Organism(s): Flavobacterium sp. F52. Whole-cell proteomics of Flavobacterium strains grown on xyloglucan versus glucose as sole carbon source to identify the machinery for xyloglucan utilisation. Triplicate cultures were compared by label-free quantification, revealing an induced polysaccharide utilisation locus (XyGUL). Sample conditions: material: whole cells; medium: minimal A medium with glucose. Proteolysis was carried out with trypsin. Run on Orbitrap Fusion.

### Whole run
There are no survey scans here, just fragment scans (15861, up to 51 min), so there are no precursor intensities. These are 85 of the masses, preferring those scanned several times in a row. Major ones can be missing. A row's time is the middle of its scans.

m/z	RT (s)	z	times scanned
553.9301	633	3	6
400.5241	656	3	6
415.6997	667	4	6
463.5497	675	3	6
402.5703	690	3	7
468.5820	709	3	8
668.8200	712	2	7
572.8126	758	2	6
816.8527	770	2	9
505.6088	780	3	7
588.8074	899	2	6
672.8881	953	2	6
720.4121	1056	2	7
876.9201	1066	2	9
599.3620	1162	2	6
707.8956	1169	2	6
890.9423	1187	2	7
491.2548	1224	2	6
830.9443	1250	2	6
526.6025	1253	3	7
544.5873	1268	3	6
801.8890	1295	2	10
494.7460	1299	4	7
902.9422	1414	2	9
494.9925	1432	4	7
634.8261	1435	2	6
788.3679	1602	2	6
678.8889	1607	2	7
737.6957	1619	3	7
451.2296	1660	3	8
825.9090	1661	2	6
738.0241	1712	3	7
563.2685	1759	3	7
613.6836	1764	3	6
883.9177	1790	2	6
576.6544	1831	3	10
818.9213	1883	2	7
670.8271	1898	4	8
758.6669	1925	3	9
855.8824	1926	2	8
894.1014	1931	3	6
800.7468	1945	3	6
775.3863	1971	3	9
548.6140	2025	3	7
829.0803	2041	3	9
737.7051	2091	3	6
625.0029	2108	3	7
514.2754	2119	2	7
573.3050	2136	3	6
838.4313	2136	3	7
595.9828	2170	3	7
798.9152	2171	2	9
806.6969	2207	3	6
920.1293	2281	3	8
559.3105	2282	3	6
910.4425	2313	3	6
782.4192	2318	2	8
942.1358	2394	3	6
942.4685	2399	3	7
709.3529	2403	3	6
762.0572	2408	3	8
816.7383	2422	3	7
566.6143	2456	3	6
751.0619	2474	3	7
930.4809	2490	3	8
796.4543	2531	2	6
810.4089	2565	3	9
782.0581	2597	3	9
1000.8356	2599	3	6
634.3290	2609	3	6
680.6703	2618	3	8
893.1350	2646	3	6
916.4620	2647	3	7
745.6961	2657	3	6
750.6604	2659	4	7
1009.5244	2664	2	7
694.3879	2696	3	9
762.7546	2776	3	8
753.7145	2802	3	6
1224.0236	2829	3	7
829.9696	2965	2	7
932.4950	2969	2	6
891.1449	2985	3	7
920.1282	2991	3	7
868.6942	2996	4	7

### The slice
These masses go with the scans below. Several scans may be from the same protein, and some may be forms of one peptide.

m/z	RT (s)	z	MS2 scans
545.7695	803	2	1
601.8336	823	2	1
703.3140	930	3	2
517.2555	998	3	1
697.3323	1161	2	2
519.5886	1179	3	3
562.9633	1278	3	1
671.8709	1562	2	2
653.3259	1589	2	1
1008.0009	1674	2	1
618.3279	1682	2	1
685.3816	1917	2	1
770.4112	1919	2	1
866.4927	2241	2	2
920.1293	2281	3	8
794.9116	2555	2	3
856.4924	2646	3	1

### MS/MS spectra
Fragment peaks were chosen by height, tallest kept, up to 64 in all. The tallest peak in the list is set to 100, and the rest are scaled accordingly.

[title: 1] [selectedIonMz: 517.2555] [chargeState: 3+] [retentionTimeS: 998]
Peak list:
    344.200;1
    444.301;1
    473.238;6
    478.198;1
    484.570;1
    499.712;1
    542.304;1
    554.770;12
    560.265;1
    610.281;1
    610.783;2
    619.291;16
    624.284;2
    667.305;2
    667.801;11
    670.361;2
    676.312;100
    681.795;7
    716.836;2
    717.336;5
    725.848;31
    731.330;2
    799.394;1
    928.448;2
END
Best match: VVNEYEEQDLRR (0.99)
Protein: Ribosomal RNA small subunit methyltransferase H (rsmH, A0ABY0M789, Flavobacterium anhuiense)
Fragment matches:
676.312: y10(2+)
725.848: y11(2+)
619.291: y9(2+)
554.770: y8(2+)
667.801: y10-NH3(2+)
473.238: y7(2+)
717.336: y11-NH3(2+)
610.783: y9-NH3(2+)
928.448: y7-NH3
670.361: y5-NH3
667.305: y10-H2O(2+)
716.836: y11-H2O(2+)
610.281: y9-H2O(2+)
344.200: y5(2+)
444.301: y3
542.304: y4-NH3
799.394: y6-NH3

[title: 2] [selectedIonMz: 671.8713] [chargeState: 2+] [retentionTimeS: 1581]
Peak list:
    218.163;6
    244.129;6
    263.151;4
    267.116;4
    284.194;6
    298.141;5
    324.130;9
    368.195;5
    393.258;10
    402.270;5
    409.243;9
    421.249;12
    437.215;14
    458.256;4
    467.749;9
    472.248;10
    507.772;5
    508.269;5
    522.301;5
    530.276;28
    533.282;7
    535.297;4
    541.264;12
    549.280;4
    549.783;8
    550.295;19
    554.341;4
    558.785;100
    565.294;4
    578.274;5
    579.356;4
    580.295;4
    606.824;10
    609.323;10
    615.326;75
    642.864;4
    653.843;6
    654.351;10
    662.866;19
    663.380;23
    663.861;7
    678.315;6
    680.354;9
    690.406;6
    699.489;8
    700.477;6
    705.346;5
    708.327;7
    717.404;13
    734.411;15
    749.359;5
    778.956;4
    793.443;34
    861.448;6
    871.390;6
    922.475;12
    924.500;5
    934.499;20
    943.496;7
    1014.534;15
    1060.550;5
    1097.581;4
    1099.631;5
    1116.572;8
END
Best match: ILGHELAAEYVK (0.99)
Protein: L-galactonate oxidoreductase (yjjN, A0AAC9GJ88, Flavobacterium anhuiense)
Fragment matches:
558.785: y10(2+)
615.326: y11(2+)
793.443: y7
530.276: y9(2+)
663.380: b6
934.499: b9
550.295: b5
662.866: precursor-H2O(2+)
734.411: b7
437.215: int LGHE
922.475: y8
421.249: b4
609.323: y5
393.258: a4
606.824: y11-NH3(2+)
680.354: y6
324.130: int GHE
409.243: y3
467.749: b9(2+)
1116.572: y10
549.783: y10-H2O(2+)
284.194: b3
522.301: a5
549.280: b10(2+)
1097.581: b10

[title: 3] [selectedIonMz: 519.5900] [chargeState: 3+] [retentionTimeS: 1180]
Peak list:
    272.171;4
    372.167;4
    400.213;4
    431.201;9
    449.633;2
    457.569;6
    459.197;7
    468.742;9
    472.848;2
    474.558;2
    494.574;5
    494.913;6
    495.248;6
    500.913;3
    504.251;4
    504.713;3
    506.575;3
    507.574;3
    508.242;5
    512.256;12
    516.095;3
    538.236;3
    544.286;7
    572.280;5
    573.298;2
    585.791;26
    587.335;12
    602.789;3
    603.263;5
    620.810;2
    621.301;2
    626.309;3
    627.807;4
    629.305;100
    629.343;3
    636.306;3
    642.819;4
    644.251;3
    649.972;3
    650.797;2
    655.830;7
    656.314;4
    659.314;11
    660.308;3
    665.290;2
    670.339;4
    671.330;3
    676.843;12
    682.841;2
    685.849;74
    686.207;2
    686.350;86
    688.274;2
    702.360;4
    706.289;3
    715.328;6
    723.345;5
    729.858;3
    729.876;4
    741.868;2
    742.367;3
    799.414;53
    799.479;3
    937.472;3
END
Best match: GELSFSHPDFHKR (0.99)
Protein: L-galactonate oxidoreductase (yjjN, A0AAC9GJ88, Flavobacterium anhuiense)
Fragment matches:
629.305: y10(2+)
686.350: y11(2+) 13C
685.849: y11(2+)
799.414: y6
585.791: y9(2+)
587.335: y4
512.256: y8(2+)
676.843: y11-H2O(2+)
468.742: y7(2+)
459.197: int SFSH
457.569: y11(3+)
400.213: y6(2+)
372.167: int FSH
702.360: y5

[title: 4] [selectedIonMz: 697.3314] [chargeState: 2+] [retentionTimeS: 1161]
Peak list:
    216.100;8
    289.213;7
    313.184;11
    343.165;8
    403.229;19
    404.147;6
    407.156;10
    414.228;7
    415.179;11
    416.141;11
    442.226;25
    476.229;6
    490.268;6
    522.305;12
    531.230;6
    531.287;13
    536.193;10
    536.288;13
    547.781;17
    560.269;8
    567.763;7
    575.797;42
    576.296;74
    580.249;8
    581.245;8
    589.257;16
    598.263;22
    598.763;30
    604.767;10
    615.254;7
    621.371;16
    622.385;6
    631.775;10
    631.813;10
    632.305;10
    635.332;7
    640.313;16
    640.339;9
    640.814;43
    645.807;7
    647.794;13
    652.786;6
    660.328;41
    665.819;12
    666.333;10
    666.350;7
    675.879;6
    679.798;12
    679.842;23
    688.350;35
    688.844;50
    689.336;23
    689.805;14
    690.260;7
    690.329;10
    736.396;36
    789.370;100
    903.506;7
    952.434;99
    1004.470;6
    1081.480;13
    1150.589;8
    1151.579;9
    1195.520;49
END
Best match: VVNEYEEQDLR (0.99)
Protein: Ribosomal RNA small subunit methyltransferase H (rsmH, A0ABY0M789, Flavobacterium anhuiense)
Fragment matches:
789.370: y6
952.434: y7
1195.520: y9
660.328: y5
598.763: y9(2+) 13C
442.226: b4
598.263: y9(2+)
403.229: y3
589.257: y9-H2O(2+)
1081.480: y8
647.794: y10(2+)
531.287: y4
313.184: b3
407.156: int NEY
536.193: int NEYE

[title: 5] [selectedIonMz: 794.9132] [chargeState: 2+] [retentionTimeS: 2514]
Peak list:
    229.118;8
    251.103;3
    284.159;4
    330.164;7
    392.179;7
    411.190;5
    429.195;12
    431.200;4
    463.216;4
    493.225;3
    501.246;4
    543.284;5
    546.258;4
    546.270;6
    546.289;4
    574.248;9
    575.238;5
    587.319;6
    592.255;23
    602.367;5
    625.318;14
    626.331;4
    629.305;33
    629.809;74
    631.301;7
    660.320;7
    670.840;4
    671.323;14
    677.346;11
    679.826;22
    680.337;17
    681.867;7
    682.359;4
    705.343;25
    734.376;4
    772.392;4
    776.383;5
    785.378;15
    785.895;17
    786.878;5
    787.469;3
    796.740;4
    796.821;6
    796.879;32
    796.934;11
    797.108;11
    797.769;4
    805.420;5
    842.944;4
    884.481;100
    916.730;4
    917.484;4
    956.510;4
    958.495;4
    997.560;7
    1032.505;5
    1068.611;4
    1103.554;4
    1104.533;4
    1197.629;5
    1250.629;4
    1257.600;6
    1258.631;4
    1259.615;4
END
Best match: YDLEAIPVVDELGR (0.90)
Protein: Magnesium transporter MgtE (BB050_01737, A0A1G5CBN0, Flavobacterium anhuiense)
Fragment matches:
884.481: y8
705.343: b6
592.255: b5
785.895: precursor-H2O(2+)
671.323: y6-NH3
429.195: int DLEA
677.346: a6
574.248: b5-H2O
997.560: y9
392.179: b3
1197.629: y11
1068.611: y10
251.103: a2

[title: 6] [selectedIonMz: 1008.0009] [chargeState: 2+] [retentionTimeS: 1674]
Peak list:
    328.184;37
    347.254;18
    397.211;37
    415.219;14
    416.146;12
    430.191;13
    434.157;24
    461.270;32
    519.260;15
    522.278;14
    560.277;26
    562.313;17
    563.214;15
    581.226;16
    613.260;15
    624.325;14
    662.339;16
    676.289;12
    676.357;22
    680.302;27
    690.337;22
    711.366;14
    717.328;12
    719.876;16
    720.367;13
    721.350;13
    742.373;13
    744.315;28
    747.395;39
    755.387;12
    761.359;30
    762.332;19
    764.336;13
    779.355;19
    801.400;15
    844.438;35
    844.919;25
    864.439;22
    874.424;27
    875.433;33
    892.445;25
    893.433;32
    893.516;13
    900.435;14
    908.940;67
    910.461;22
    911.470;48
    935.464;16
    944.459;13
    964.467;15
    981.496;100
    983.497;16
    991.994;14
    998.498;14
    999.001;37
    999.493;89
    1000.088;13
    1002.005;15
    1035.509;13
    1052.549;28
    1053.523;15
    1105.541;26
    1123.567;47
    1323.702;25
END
Best match: IVEAYNSIGASYANTDKAK (0.90)
Fragment matches:
999.493: precursor-NH3(2+)
747.395: y7
999.001: precursor-H2O(2+)
461.270: y4
893.433: y8-NH3
1105.541: b11
892.445: y8-H2O
676.357: y6
690.337: b6
910.461: y8
562.313: y5
720.367: y14(2+)

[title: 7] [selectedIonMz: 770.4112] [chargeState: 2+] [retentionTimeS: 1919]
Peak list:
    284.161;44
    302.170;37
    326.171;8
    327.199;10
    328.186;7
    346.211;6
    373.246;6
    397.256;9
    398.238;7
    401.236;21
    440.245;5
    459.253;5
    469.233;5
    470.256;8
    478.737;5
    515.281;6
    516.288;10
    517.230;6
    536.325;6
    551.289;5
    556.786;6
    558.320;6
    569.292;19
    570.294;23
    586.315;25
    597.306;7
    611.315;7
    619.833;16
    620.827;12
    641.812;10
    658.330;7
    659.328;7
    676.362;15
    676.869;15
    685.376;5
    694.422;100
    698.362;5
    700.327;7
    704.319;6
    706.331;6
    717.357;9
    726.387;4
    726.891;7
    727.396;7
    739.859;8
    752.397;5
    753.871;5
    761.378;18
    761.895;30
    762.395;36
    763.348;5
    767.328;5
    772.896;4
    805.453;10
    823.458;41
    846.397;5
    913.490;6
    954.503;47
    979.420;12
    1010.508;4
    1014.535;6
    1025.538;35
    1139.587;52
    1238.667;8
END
Best match: STLVNAMEPSLHLK (0.99)
Protein: Small ribosomal subunit biogenesis GTPase RsgA (rsgA, A0A444W003, Flavobacterium anhuiense)
Fragment matches:
694.422: y6
1139.587: y10
954.503: y8
284.161: b3-H2O
823.458: y7
302.170: b3
762.395: precursor-NH3(2+) 13C
1025.538: y9
761.895: precursor-NH3(2+)
586.315: b6
570.294: y10(2+)
401.236: b4
569.292: b6-NH3
619.833: y11(2+)
676.869: y12(2+) 13C
676.362: y12(2+)
327.199: int LVN
805.453: y7-H2O
397.256: y3
717.357: b7
1238.667: y11
611.315: y11-NH3(2+)
727.396: y13(2+) 13C
726.891: y13(2+)
398.238: int LVNA
700.327: b7-NH3
558.320: a6
515.281: b5
846.397: b8

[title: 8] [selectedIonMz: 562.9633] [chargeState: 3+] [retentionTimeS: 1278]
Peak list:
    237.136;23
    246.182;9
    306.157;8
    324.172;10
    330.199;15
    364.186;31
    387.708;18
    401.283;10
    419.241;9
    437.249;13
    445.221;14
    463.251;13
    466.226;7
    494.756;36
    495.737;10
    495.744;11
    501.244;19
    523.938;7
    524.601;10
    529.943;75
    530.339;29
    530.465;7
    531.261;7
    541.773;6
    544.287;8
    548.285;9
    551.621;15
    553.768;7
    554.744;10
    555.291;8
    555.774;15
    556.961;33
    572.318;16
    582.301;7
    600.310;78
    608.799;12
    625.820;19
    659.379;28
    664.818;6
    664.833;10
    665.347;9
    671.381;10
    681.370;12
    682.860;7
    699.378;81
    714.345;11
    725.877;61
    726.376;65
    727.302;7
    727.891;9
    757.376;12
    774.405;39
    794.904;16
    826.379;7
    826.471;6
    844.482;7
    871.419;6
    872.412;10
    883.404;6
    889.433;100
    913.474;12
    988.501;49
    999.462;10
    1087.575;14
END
Best match: VHSIYVVDDENRLK (0.99)
Protein: Magnesium transporter MgtE (BB050_01737, A0A1G5CBN0, Flavobacterium anhuiense)
Fragment matches:
889.433: y7
699.378: b6
600.310: b5
529.943: y13(3+)
726.376: y12(2+) 13C
725.877: y12(2+)
988.501: y8
774.405: y6
494.756: y8(2+)
556.961: precursor-H2O(3+)
364.186: int SIY
530.339: y4
659.379: y5
237.136: b2
625.820: y10(2+)
501.244: int HSIY
387.708: y6(2+)
572.318: a5
330.199: y5(2+)
1087.575: y9
445.221: y7(2+)
463.251: int SIYV
437.249: b4
913.474: b8
757.376: y6-NH3
681.370: b6-H2O
714.345: b12(2+)
671.381: a6
872.412: y7-NH3
419.241: b4-H2O
544.287: y9(2+)
306.157: b3-H2O
582.301: b5-H2O
871.419: y7-H2O

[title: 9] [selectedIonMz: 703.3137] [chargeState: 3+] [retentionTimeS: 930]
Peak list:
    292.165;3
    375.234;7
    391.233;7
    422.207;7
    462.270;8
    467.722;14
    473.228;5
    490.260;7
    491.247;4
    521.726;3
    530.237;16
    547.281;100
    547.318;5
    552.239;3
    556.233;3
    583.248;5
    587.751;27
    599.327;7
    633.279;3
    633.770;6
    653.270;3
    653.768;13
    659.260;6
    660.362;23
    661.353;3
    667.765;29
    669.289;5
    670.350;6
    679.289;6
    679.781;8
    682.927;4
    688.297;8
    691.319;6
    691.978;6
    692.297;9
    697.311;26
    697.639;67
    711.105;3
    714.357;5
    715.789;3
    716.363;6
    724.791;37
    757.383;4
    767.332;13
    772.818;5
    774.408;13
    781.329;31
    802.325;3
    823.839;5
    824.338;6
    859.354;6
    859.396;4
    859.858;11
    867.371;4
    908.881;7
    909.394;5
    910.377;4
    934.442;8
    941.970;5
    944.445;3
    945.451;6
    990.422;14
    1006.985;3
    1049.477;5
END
Best match: KYVAHDETN[+0.9840]DC[+57.0215]NIGDTVR (0.98)
Fragment matches:
547.281: y5
697.639: precursor-NH3(3+)
724.791: b12(2+)
781.329: b13(2+)
667.765: b11(2+)
587.751: b10(2+)
697.311: precursor-H2O(3+)
660.362: y6
530.237: b9(2+)
467.722: y8(2+)
990.422: y17(2+)
774.408: y7
859.858: y15(2+) 13C
462.270: b4
934.442: y8
908.881: y16(2+)
375.234: y3
422.207: b7(2+)
490.260: y4
599.327: b5
391.233: b3
859.354: y15(2+)
659.260: b11-NH3(2+)
824.338: y14(2+) 13C
772.818: b13-NH3(2+)
823.839: y14(2+)
473.228: y4-NH3
1049.477: y9
714.357: b6
757.383: y7-NH3
715.789: b12-H2O(2+)
633.279: y11(2+)
292.165: b2
944.445: b8
521.726: b9-NH3(2+)

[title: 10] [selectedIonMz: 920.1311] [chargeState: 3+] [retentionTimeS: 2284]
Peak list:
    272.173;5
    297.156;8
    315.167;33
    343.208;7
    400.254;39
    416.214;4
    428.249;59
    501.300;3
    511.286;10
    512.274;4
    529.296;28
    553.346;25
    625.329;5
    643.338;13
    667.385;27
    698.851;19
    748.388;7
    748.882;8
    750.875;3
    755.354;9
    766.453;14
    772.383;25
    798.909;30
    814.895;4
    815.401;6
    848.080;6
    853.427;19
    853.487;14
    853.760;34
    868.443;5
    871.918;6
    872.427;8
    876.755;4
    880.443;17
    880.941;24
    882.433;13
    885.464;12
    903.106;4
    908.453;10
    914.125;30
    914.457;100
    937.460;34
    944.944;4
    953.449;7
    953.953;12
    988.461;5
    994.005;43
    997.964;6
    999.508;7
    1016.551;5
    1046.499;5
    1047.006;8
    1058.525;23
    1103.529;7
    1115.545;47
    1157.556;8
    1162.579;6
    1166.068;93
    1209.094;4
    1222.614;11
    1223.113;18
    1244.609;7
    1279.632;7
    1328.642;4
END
Best match: LSNITNELNYTVHENYSVNPIAPR (0.99)
Protein: TonB-dependent receptor BfrD (bfrD, A0AAC9CXI6, Flavobacterium anhuiense)
Fragment matches:
914.457: precursor-NH3(3+)
1166.068: y20(2+)
428.249: b4
1115.545: y19(2+)
994.005: y17(2+)
400.254: a4
853.760: y22(3+) 13C
937.460: y16(2+)
315.167: b3
914.125: precursor-H2O(3+)
798.909: y14(2+)
529.296: b5
667.385: y6
553.346: y5
772.383: b7
880.941: y15(2+) 13C
1058.525: y18(2+)
698.851: y12(2+)
853.427: y22(3+)
1223.113: y21(2+) 13C
880.443: y15(2+)
853.487: y8
766.453: y7
882.433: y23(3+)
643.338: b6
885.464: b8
953.953: b16(2+) 13C
1222.614: y21(2+)
511.286: b5-H2O
755.354: b7-NH3
297.156: b3-H2O
1157.556: y20-NH3(2+)
1047.006: b18(2+) 13C
872.427: b15(2+) 13C
748.388: y13(2+)
1279.632: y22(2+)
1103.529: b19(2+)
953.449: b16(2+)
343.208: y3
999.508: b9
871.918: b15(2+)
815.401: b14(2+) 13C
1162.579: b10
625.329: b6-H2O
272.173: y2
868.443: b8-NH3
1016.551: y9
988.461: b17-NH3(2+)
1046.499: b18(2+)
416.214: int SNIT
512.274: b5-NH3
944.944: b16-NH3(2+)
814.895: b14(2+)
501.300: a5

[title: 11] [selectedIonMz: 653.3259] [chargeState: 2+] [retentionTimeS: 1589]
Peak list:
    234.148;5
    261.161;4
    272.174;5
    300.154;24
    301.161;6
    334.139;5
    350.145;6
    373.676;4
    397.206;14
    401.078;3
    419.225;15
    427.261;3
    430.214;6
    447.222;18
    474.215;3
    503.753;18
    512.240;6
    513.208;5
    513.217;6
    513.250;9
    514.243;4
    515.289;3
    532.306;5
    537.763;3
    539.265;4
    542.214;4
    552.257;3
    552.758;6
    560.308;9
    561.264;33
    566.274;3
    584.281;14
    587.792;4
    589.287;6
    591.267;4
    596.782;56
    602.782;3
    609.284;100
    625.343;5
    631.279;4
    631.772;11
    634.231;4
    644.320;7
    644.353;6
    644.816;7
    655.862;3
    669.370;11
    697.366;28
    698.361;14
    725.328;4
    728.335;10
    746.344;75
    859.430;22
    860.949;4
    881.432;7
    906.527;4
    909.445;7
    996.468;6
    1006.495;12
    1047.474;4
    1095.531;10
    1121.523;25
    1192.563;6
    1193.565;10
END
Best match: IADFIHPDYSK (0.99)
Protein: Diacylglycerol kinase (ATP) (dgkA, A0AAC9CZ37, Flavobacterium anhuiense)
Fragment matches:
609.284: y5
746.344: y6
596.782: y10(2+)
561.264: y9(2+)
697.366: b6
1121.523: y9
300.154: b3
859.430: y7
447.222: b4
503.753: y8(2+)
419.225: a4
397.206: y3
1006.495: y8
669.370: a6
728.335: y6-H2O
560.308: b5
644.320: precursor-H2O(2+)
644.816: precursor-NH3(2+)
909.445: b8
350.145: int HPD
1192.563: y10
430.214: y7(2+)
552.758: y9-NH3(2+)
512.240: y4
334.139: int ADF
234.148: y2
513.208: int HPDY
373.676: y6(2+)
261.161: int FI
591.267: y5-H2O
552.257: y9-H2O(2+)

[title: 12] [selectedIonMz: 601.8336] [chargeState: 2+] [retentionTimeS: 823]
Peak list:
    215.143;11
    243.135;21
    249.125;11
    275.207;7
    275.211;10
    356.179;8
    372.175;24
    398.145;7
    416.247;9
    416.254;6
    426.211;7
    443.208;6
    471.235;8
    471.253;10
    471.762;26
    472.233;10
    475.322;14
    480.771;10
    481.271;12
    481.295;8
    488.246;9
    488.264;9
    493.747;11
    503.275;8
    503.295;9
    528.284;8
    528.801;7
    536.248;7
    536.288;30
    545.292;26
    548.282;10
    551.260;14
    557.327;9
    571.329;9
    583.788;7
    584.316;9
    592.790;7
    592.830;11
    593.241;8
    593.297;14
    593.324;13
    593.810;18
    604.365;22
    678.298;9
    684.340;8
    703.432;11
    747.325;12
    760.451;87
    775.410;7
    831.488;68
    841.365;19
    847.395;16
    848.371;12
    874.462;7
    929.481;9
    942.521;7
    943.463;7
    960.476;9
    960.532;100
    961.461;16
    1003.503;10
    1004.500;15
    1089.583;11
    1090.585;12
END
Best match: LEEAGVETVKK (0.99)
Protein: Signal transducing protein (SAMN02927916_3069, A0ABY0LW09, Flavobacterium anhuiense)
Fragment matches:
960.532: y9
760.451: y7
831.488: y8
536.288: y10-H2O(2+)
471.762: y9-H2O(2+)
545.292: y10(2+)
372.175: b3
604.365: y5
243.135: b2
475.322: y4
593.324: precursor-NH3(2+)
1090.585: y10 13C
703.432: y6
592.830: precursor-H2O(2+)
1089.583: y10
480.771: y9(2+)
416.247: y8(2+)
275.207: y2
942.521: y9-H2O
443.208: b4

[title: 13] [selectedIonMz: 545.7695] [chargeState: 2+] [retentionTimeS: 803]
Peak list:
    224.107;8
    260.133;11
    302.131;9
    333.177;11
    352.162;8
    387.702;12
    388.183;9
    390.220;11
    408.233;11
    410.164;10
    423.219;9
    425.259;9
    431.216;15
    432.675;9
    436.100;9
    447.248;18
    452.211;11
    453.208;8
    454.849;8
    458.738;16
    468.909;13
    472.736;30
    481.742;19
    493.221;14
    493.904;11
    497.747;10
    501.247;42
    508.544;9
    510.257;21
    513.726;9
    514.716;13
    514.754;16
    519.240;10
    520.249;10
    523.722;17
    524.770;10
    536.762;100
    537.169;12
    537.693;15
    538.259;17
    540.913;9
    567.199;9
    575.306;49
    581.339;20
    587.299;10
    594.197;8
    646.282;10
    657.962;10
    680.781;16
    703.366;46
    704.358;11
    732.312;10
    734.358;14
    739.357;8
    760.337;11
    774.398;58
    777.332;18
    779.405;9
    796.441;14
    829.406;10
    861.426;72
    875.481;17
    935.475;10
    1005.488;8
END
Best match: TGASAQELADK (0.99)
Fragment matches:
536.762: precursor-H2O(2+)
861.426: y8
774.398: y7
575.306: y5
703.366: y6
431.216: y8(2+)
387.702: y7(2+)
333.177: y3
829.406: b9
388.183: b5

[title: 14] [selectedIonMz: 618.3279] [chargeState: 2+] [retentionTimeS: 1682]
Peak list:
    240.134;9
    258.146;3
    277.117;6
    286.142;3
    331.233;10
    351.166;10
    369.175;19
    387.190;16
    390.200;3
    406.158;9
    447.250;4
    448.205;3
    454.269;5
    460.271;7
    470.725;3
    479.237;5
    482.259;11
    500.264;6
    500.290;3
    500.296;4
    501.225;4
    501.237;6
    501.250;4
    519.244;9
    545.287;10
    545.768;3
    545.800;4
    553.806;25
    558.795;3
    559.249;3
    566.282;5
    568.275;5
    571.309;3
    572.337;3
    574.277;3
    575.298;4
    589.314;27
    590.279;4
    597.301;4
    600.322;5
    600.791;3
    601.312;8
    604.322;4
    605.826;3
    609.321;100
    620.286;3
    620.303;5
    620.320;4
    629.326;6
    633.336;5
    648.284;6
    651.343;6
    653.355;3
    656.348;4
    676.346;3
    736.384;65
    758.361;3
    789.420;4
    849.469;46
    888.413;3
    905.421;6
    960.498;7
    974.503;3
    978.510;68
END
Best match: EKELFEELAK (0.99)
Protein: Curved DNA-binding protein (cbpA, A0AAC9CZ66, Flavobacterium anhuiense)
Fragment matches:
609.321: precursor-H2O(2+)
978.510: y8
736.384: y6
849.469: y7
589.314: y5
553.806: y9(2+)
369.175: b3-H2O
387.190: b3
482.259: b4-H2O
331.233: y3
240.134: b2-H2O
519.244: int ELFE
406.158: int FEE
460.271: y4
960.498: y8-H2O
500.264: b4
905.421: b7
277.117: int FE
629.326: b5-H2O
501.250: b8-NH3(2+)
758.361: b6-H2O
258.146: b2
390.200: int ELF
571.309: y5-H2O

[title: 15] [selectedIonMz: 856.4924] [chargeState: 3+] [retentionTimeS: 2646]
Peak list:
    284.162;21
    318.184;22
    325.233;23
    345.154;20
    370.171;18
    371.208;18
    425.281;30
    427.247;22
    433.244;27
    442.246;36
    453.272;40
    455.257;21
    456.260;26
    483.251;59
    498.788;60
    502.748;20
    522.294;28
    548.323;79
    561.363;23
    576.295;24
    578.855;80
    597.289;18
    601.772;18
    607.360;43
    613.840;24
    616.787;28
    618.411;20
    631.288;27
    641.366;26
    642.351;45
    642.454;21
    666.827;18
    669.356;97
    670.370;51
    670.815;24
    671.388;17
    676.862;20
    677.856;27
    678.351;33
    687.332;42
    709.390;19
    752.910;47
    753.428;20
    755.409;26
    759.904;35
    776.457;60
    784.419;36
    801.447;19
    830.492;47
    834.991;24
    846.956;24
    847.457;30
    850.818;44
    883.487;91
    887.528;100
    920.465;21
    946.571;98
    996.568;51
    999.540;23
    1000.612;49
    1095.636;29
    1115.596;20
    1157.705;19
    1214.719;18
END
Best match: AAVKPTDTVLVMGAGPIGIGLIQFAK (0.90)
Protein: L-galactonate oxidoreductase (yjjN, A0AAC9GJ88, Flavobacterium anhuiense)
Fragment matches:
946.571: y9
669.356: b14-NH3(2+)
883.487: b9
578.855: y11(2+)
548.323: b11(2+)
498.788: b10(2+)
776.457: y7
996.568: b10
642.351: b13(2+)
850.818: precursor-NH3(3+)
607.360: y12(2+)
442.246: b9(2+)
784.419: b8
1095.636: b11
433.244: b9-H2O(2+)
613.840: b12(2+)
671.388: y14(2+)

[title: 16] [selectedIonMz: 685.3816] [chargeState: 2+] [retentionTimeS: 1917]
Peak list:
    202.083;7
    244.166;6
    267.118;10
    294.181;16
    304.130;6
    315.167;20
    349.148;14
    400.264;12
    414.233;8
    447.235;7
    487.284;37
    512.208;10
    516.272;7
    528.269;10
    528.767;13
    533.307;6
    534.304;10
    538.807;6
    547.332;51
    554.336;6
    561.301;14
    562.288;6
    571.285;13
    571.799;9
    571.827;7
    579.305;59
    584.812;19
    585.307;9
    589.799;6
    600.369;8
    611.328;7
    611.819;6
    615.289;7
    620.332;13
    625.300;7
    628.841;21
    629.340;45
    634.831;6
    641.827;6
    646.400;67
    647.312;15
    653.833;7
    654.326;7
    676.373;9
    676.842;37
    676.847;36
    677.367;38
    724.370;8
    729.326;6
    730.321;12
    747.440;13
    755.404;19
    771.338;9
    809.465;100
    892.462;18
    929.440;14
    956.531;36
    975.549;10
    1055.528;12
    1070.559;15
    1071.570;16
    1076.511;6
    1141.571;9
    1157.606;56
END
Best match: IVSNFYVFRPK (0.99)
Fragment matches:
809.465: y6
646.400: y5
579.305: y9(2+)
1157.606: y9
547.332: y4
956.531: y7
628.841: y10(2+)
561.301: b5
349.148: int SNF
620.332: y10-NH3(2+)
400.264: y3
676.373: precursor-H2O(2+)
414.233: b4
724.370: b6
202.083: int SN
244.166: y2
533.307: a5

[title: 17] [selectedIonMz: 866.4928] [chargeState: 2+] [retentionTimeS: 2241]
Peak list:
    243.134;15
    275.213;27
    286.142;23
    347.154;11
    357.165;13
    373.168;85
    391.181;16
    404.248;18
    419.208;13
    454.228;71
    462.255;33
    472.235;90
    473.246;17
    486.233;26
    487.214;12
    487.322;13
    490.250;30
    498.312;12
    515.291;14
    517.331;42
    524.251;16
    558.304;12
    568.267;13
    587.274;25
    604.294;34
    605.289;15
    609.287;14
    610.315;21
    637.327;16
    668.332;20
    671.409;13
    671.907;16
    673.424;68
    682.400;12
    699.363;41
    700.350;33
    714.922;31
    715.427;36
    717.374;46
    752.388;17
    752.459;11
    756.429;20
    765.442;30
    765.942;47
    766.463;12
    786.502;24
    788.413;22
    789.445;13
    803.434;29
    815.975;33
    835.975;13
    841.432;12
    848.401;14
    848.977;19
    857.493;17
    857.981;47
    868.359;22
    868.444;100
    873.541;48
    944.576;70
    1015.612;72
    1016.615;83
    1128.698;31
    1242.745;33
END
Best match: TTTSVNLAASLGVLEKK (0.99)
Protein: Chromosome partitioning protein (soj, A0A1G5JDU8, Flavobacterium anhuiense)
Fragment matches:
472.235: b5-H2O
373.168: b4-H2O
1016.615: y10 13C
1015.612: y10
944.576: y9
673.424: y6
873.541: y8
857.981: precursor-NH3(2+)
765.942: y15(2+) 13C
717.374: b7
517.331: y4
699.363: b7-H2O
715.427: y14(2+) 13C
604.294: b6
462.255: a5
700.350: b7-NH3
815.975: y16(2+)
1242.745: y12
1128.698: y11
714.922: y14(2+)
765.442: y15(2+)
490.250: b5
587.274: b6-NH3
786.502: y7
286.142: b3-H2O
788.413: b8
404.248: y3
857.493: precursor-H2O(2+)
391.181: b4
671.907: y13(2+) 13C
243.134: int LE
671.409: y13(2+)
841.432: b9-H2O

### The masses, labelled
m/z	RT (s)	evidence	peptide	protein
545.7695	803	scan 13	TGASAQELADK	-
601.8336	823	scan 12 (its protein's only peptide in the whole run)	LEEAGVETVKK	Signal transducing protein (A0ABY0LW09) (rests on one peptide)
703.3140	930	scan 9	KYVAHDETN[+0.9840]DC[+57.0215]NIGDTVR	-
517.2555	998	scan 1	VVNEYEEQDLRR	rsmH
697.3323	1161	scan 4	VVNEYEEQDLR	rsmH
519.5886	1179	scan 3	GELSFSHPDFHKR	yjjN
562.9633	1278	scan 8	VHSIYVVDDENRLK	Magnesium transporter MgtE (A0A1G5CBN0)
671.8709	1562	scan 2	ILGHELAAEYVK	yjjN
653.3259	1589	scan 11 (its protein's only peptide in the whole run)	IADFIHPDYSK	dgkA (rests on one peptide)
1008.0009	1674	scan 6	IVEAYNSIGASYANTDKAK	-
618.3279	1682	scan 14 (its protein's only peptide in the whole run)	EKELFEELAK	cbpA (rests on one peptide)
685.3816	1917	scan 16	IVSNFYVFRPK	-
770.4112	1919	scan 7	STLVNAMEPSLHLK	rsgA
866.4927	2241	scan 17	TTTSVNLAASLGVLEKK	soj
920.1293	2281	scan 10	LSNITNELNYTVHENYSVNPIAPR	bfrD
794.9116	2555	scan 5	YDLEAIPVVDELGR	Magnesium transporter MgtE (A0A1G5CBN0)
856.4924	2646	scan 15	AAVKPTDTVLVMGAGPIGIGLIQFAK	yjjN

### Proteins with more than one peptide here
- Scans 1 and 4: 2 peptides of Ribosomal RNA small subunit methyltransferase H (rsmH, A0ABY0M789, Flavobacterium anhuiense). These scans cover residues 133-144 of its 298 residues.
- Scans 2, 3 and 15: 3 peptides of L-galactonate oxidoreductase (yjjN, A0AAC9GJ88, Flavobacterium anhuiense). These scans cover residues 56-67, 153-178 and 261-273 of its 337 residues.
- Scans 5 and 8: 2 peptides of Magnesium transporter MgtE (BB050_01737, A0A1G5CBN0, Flavobacterium anhuiense). These scans cover residues 170-183 and 227-240 of its 449 residues.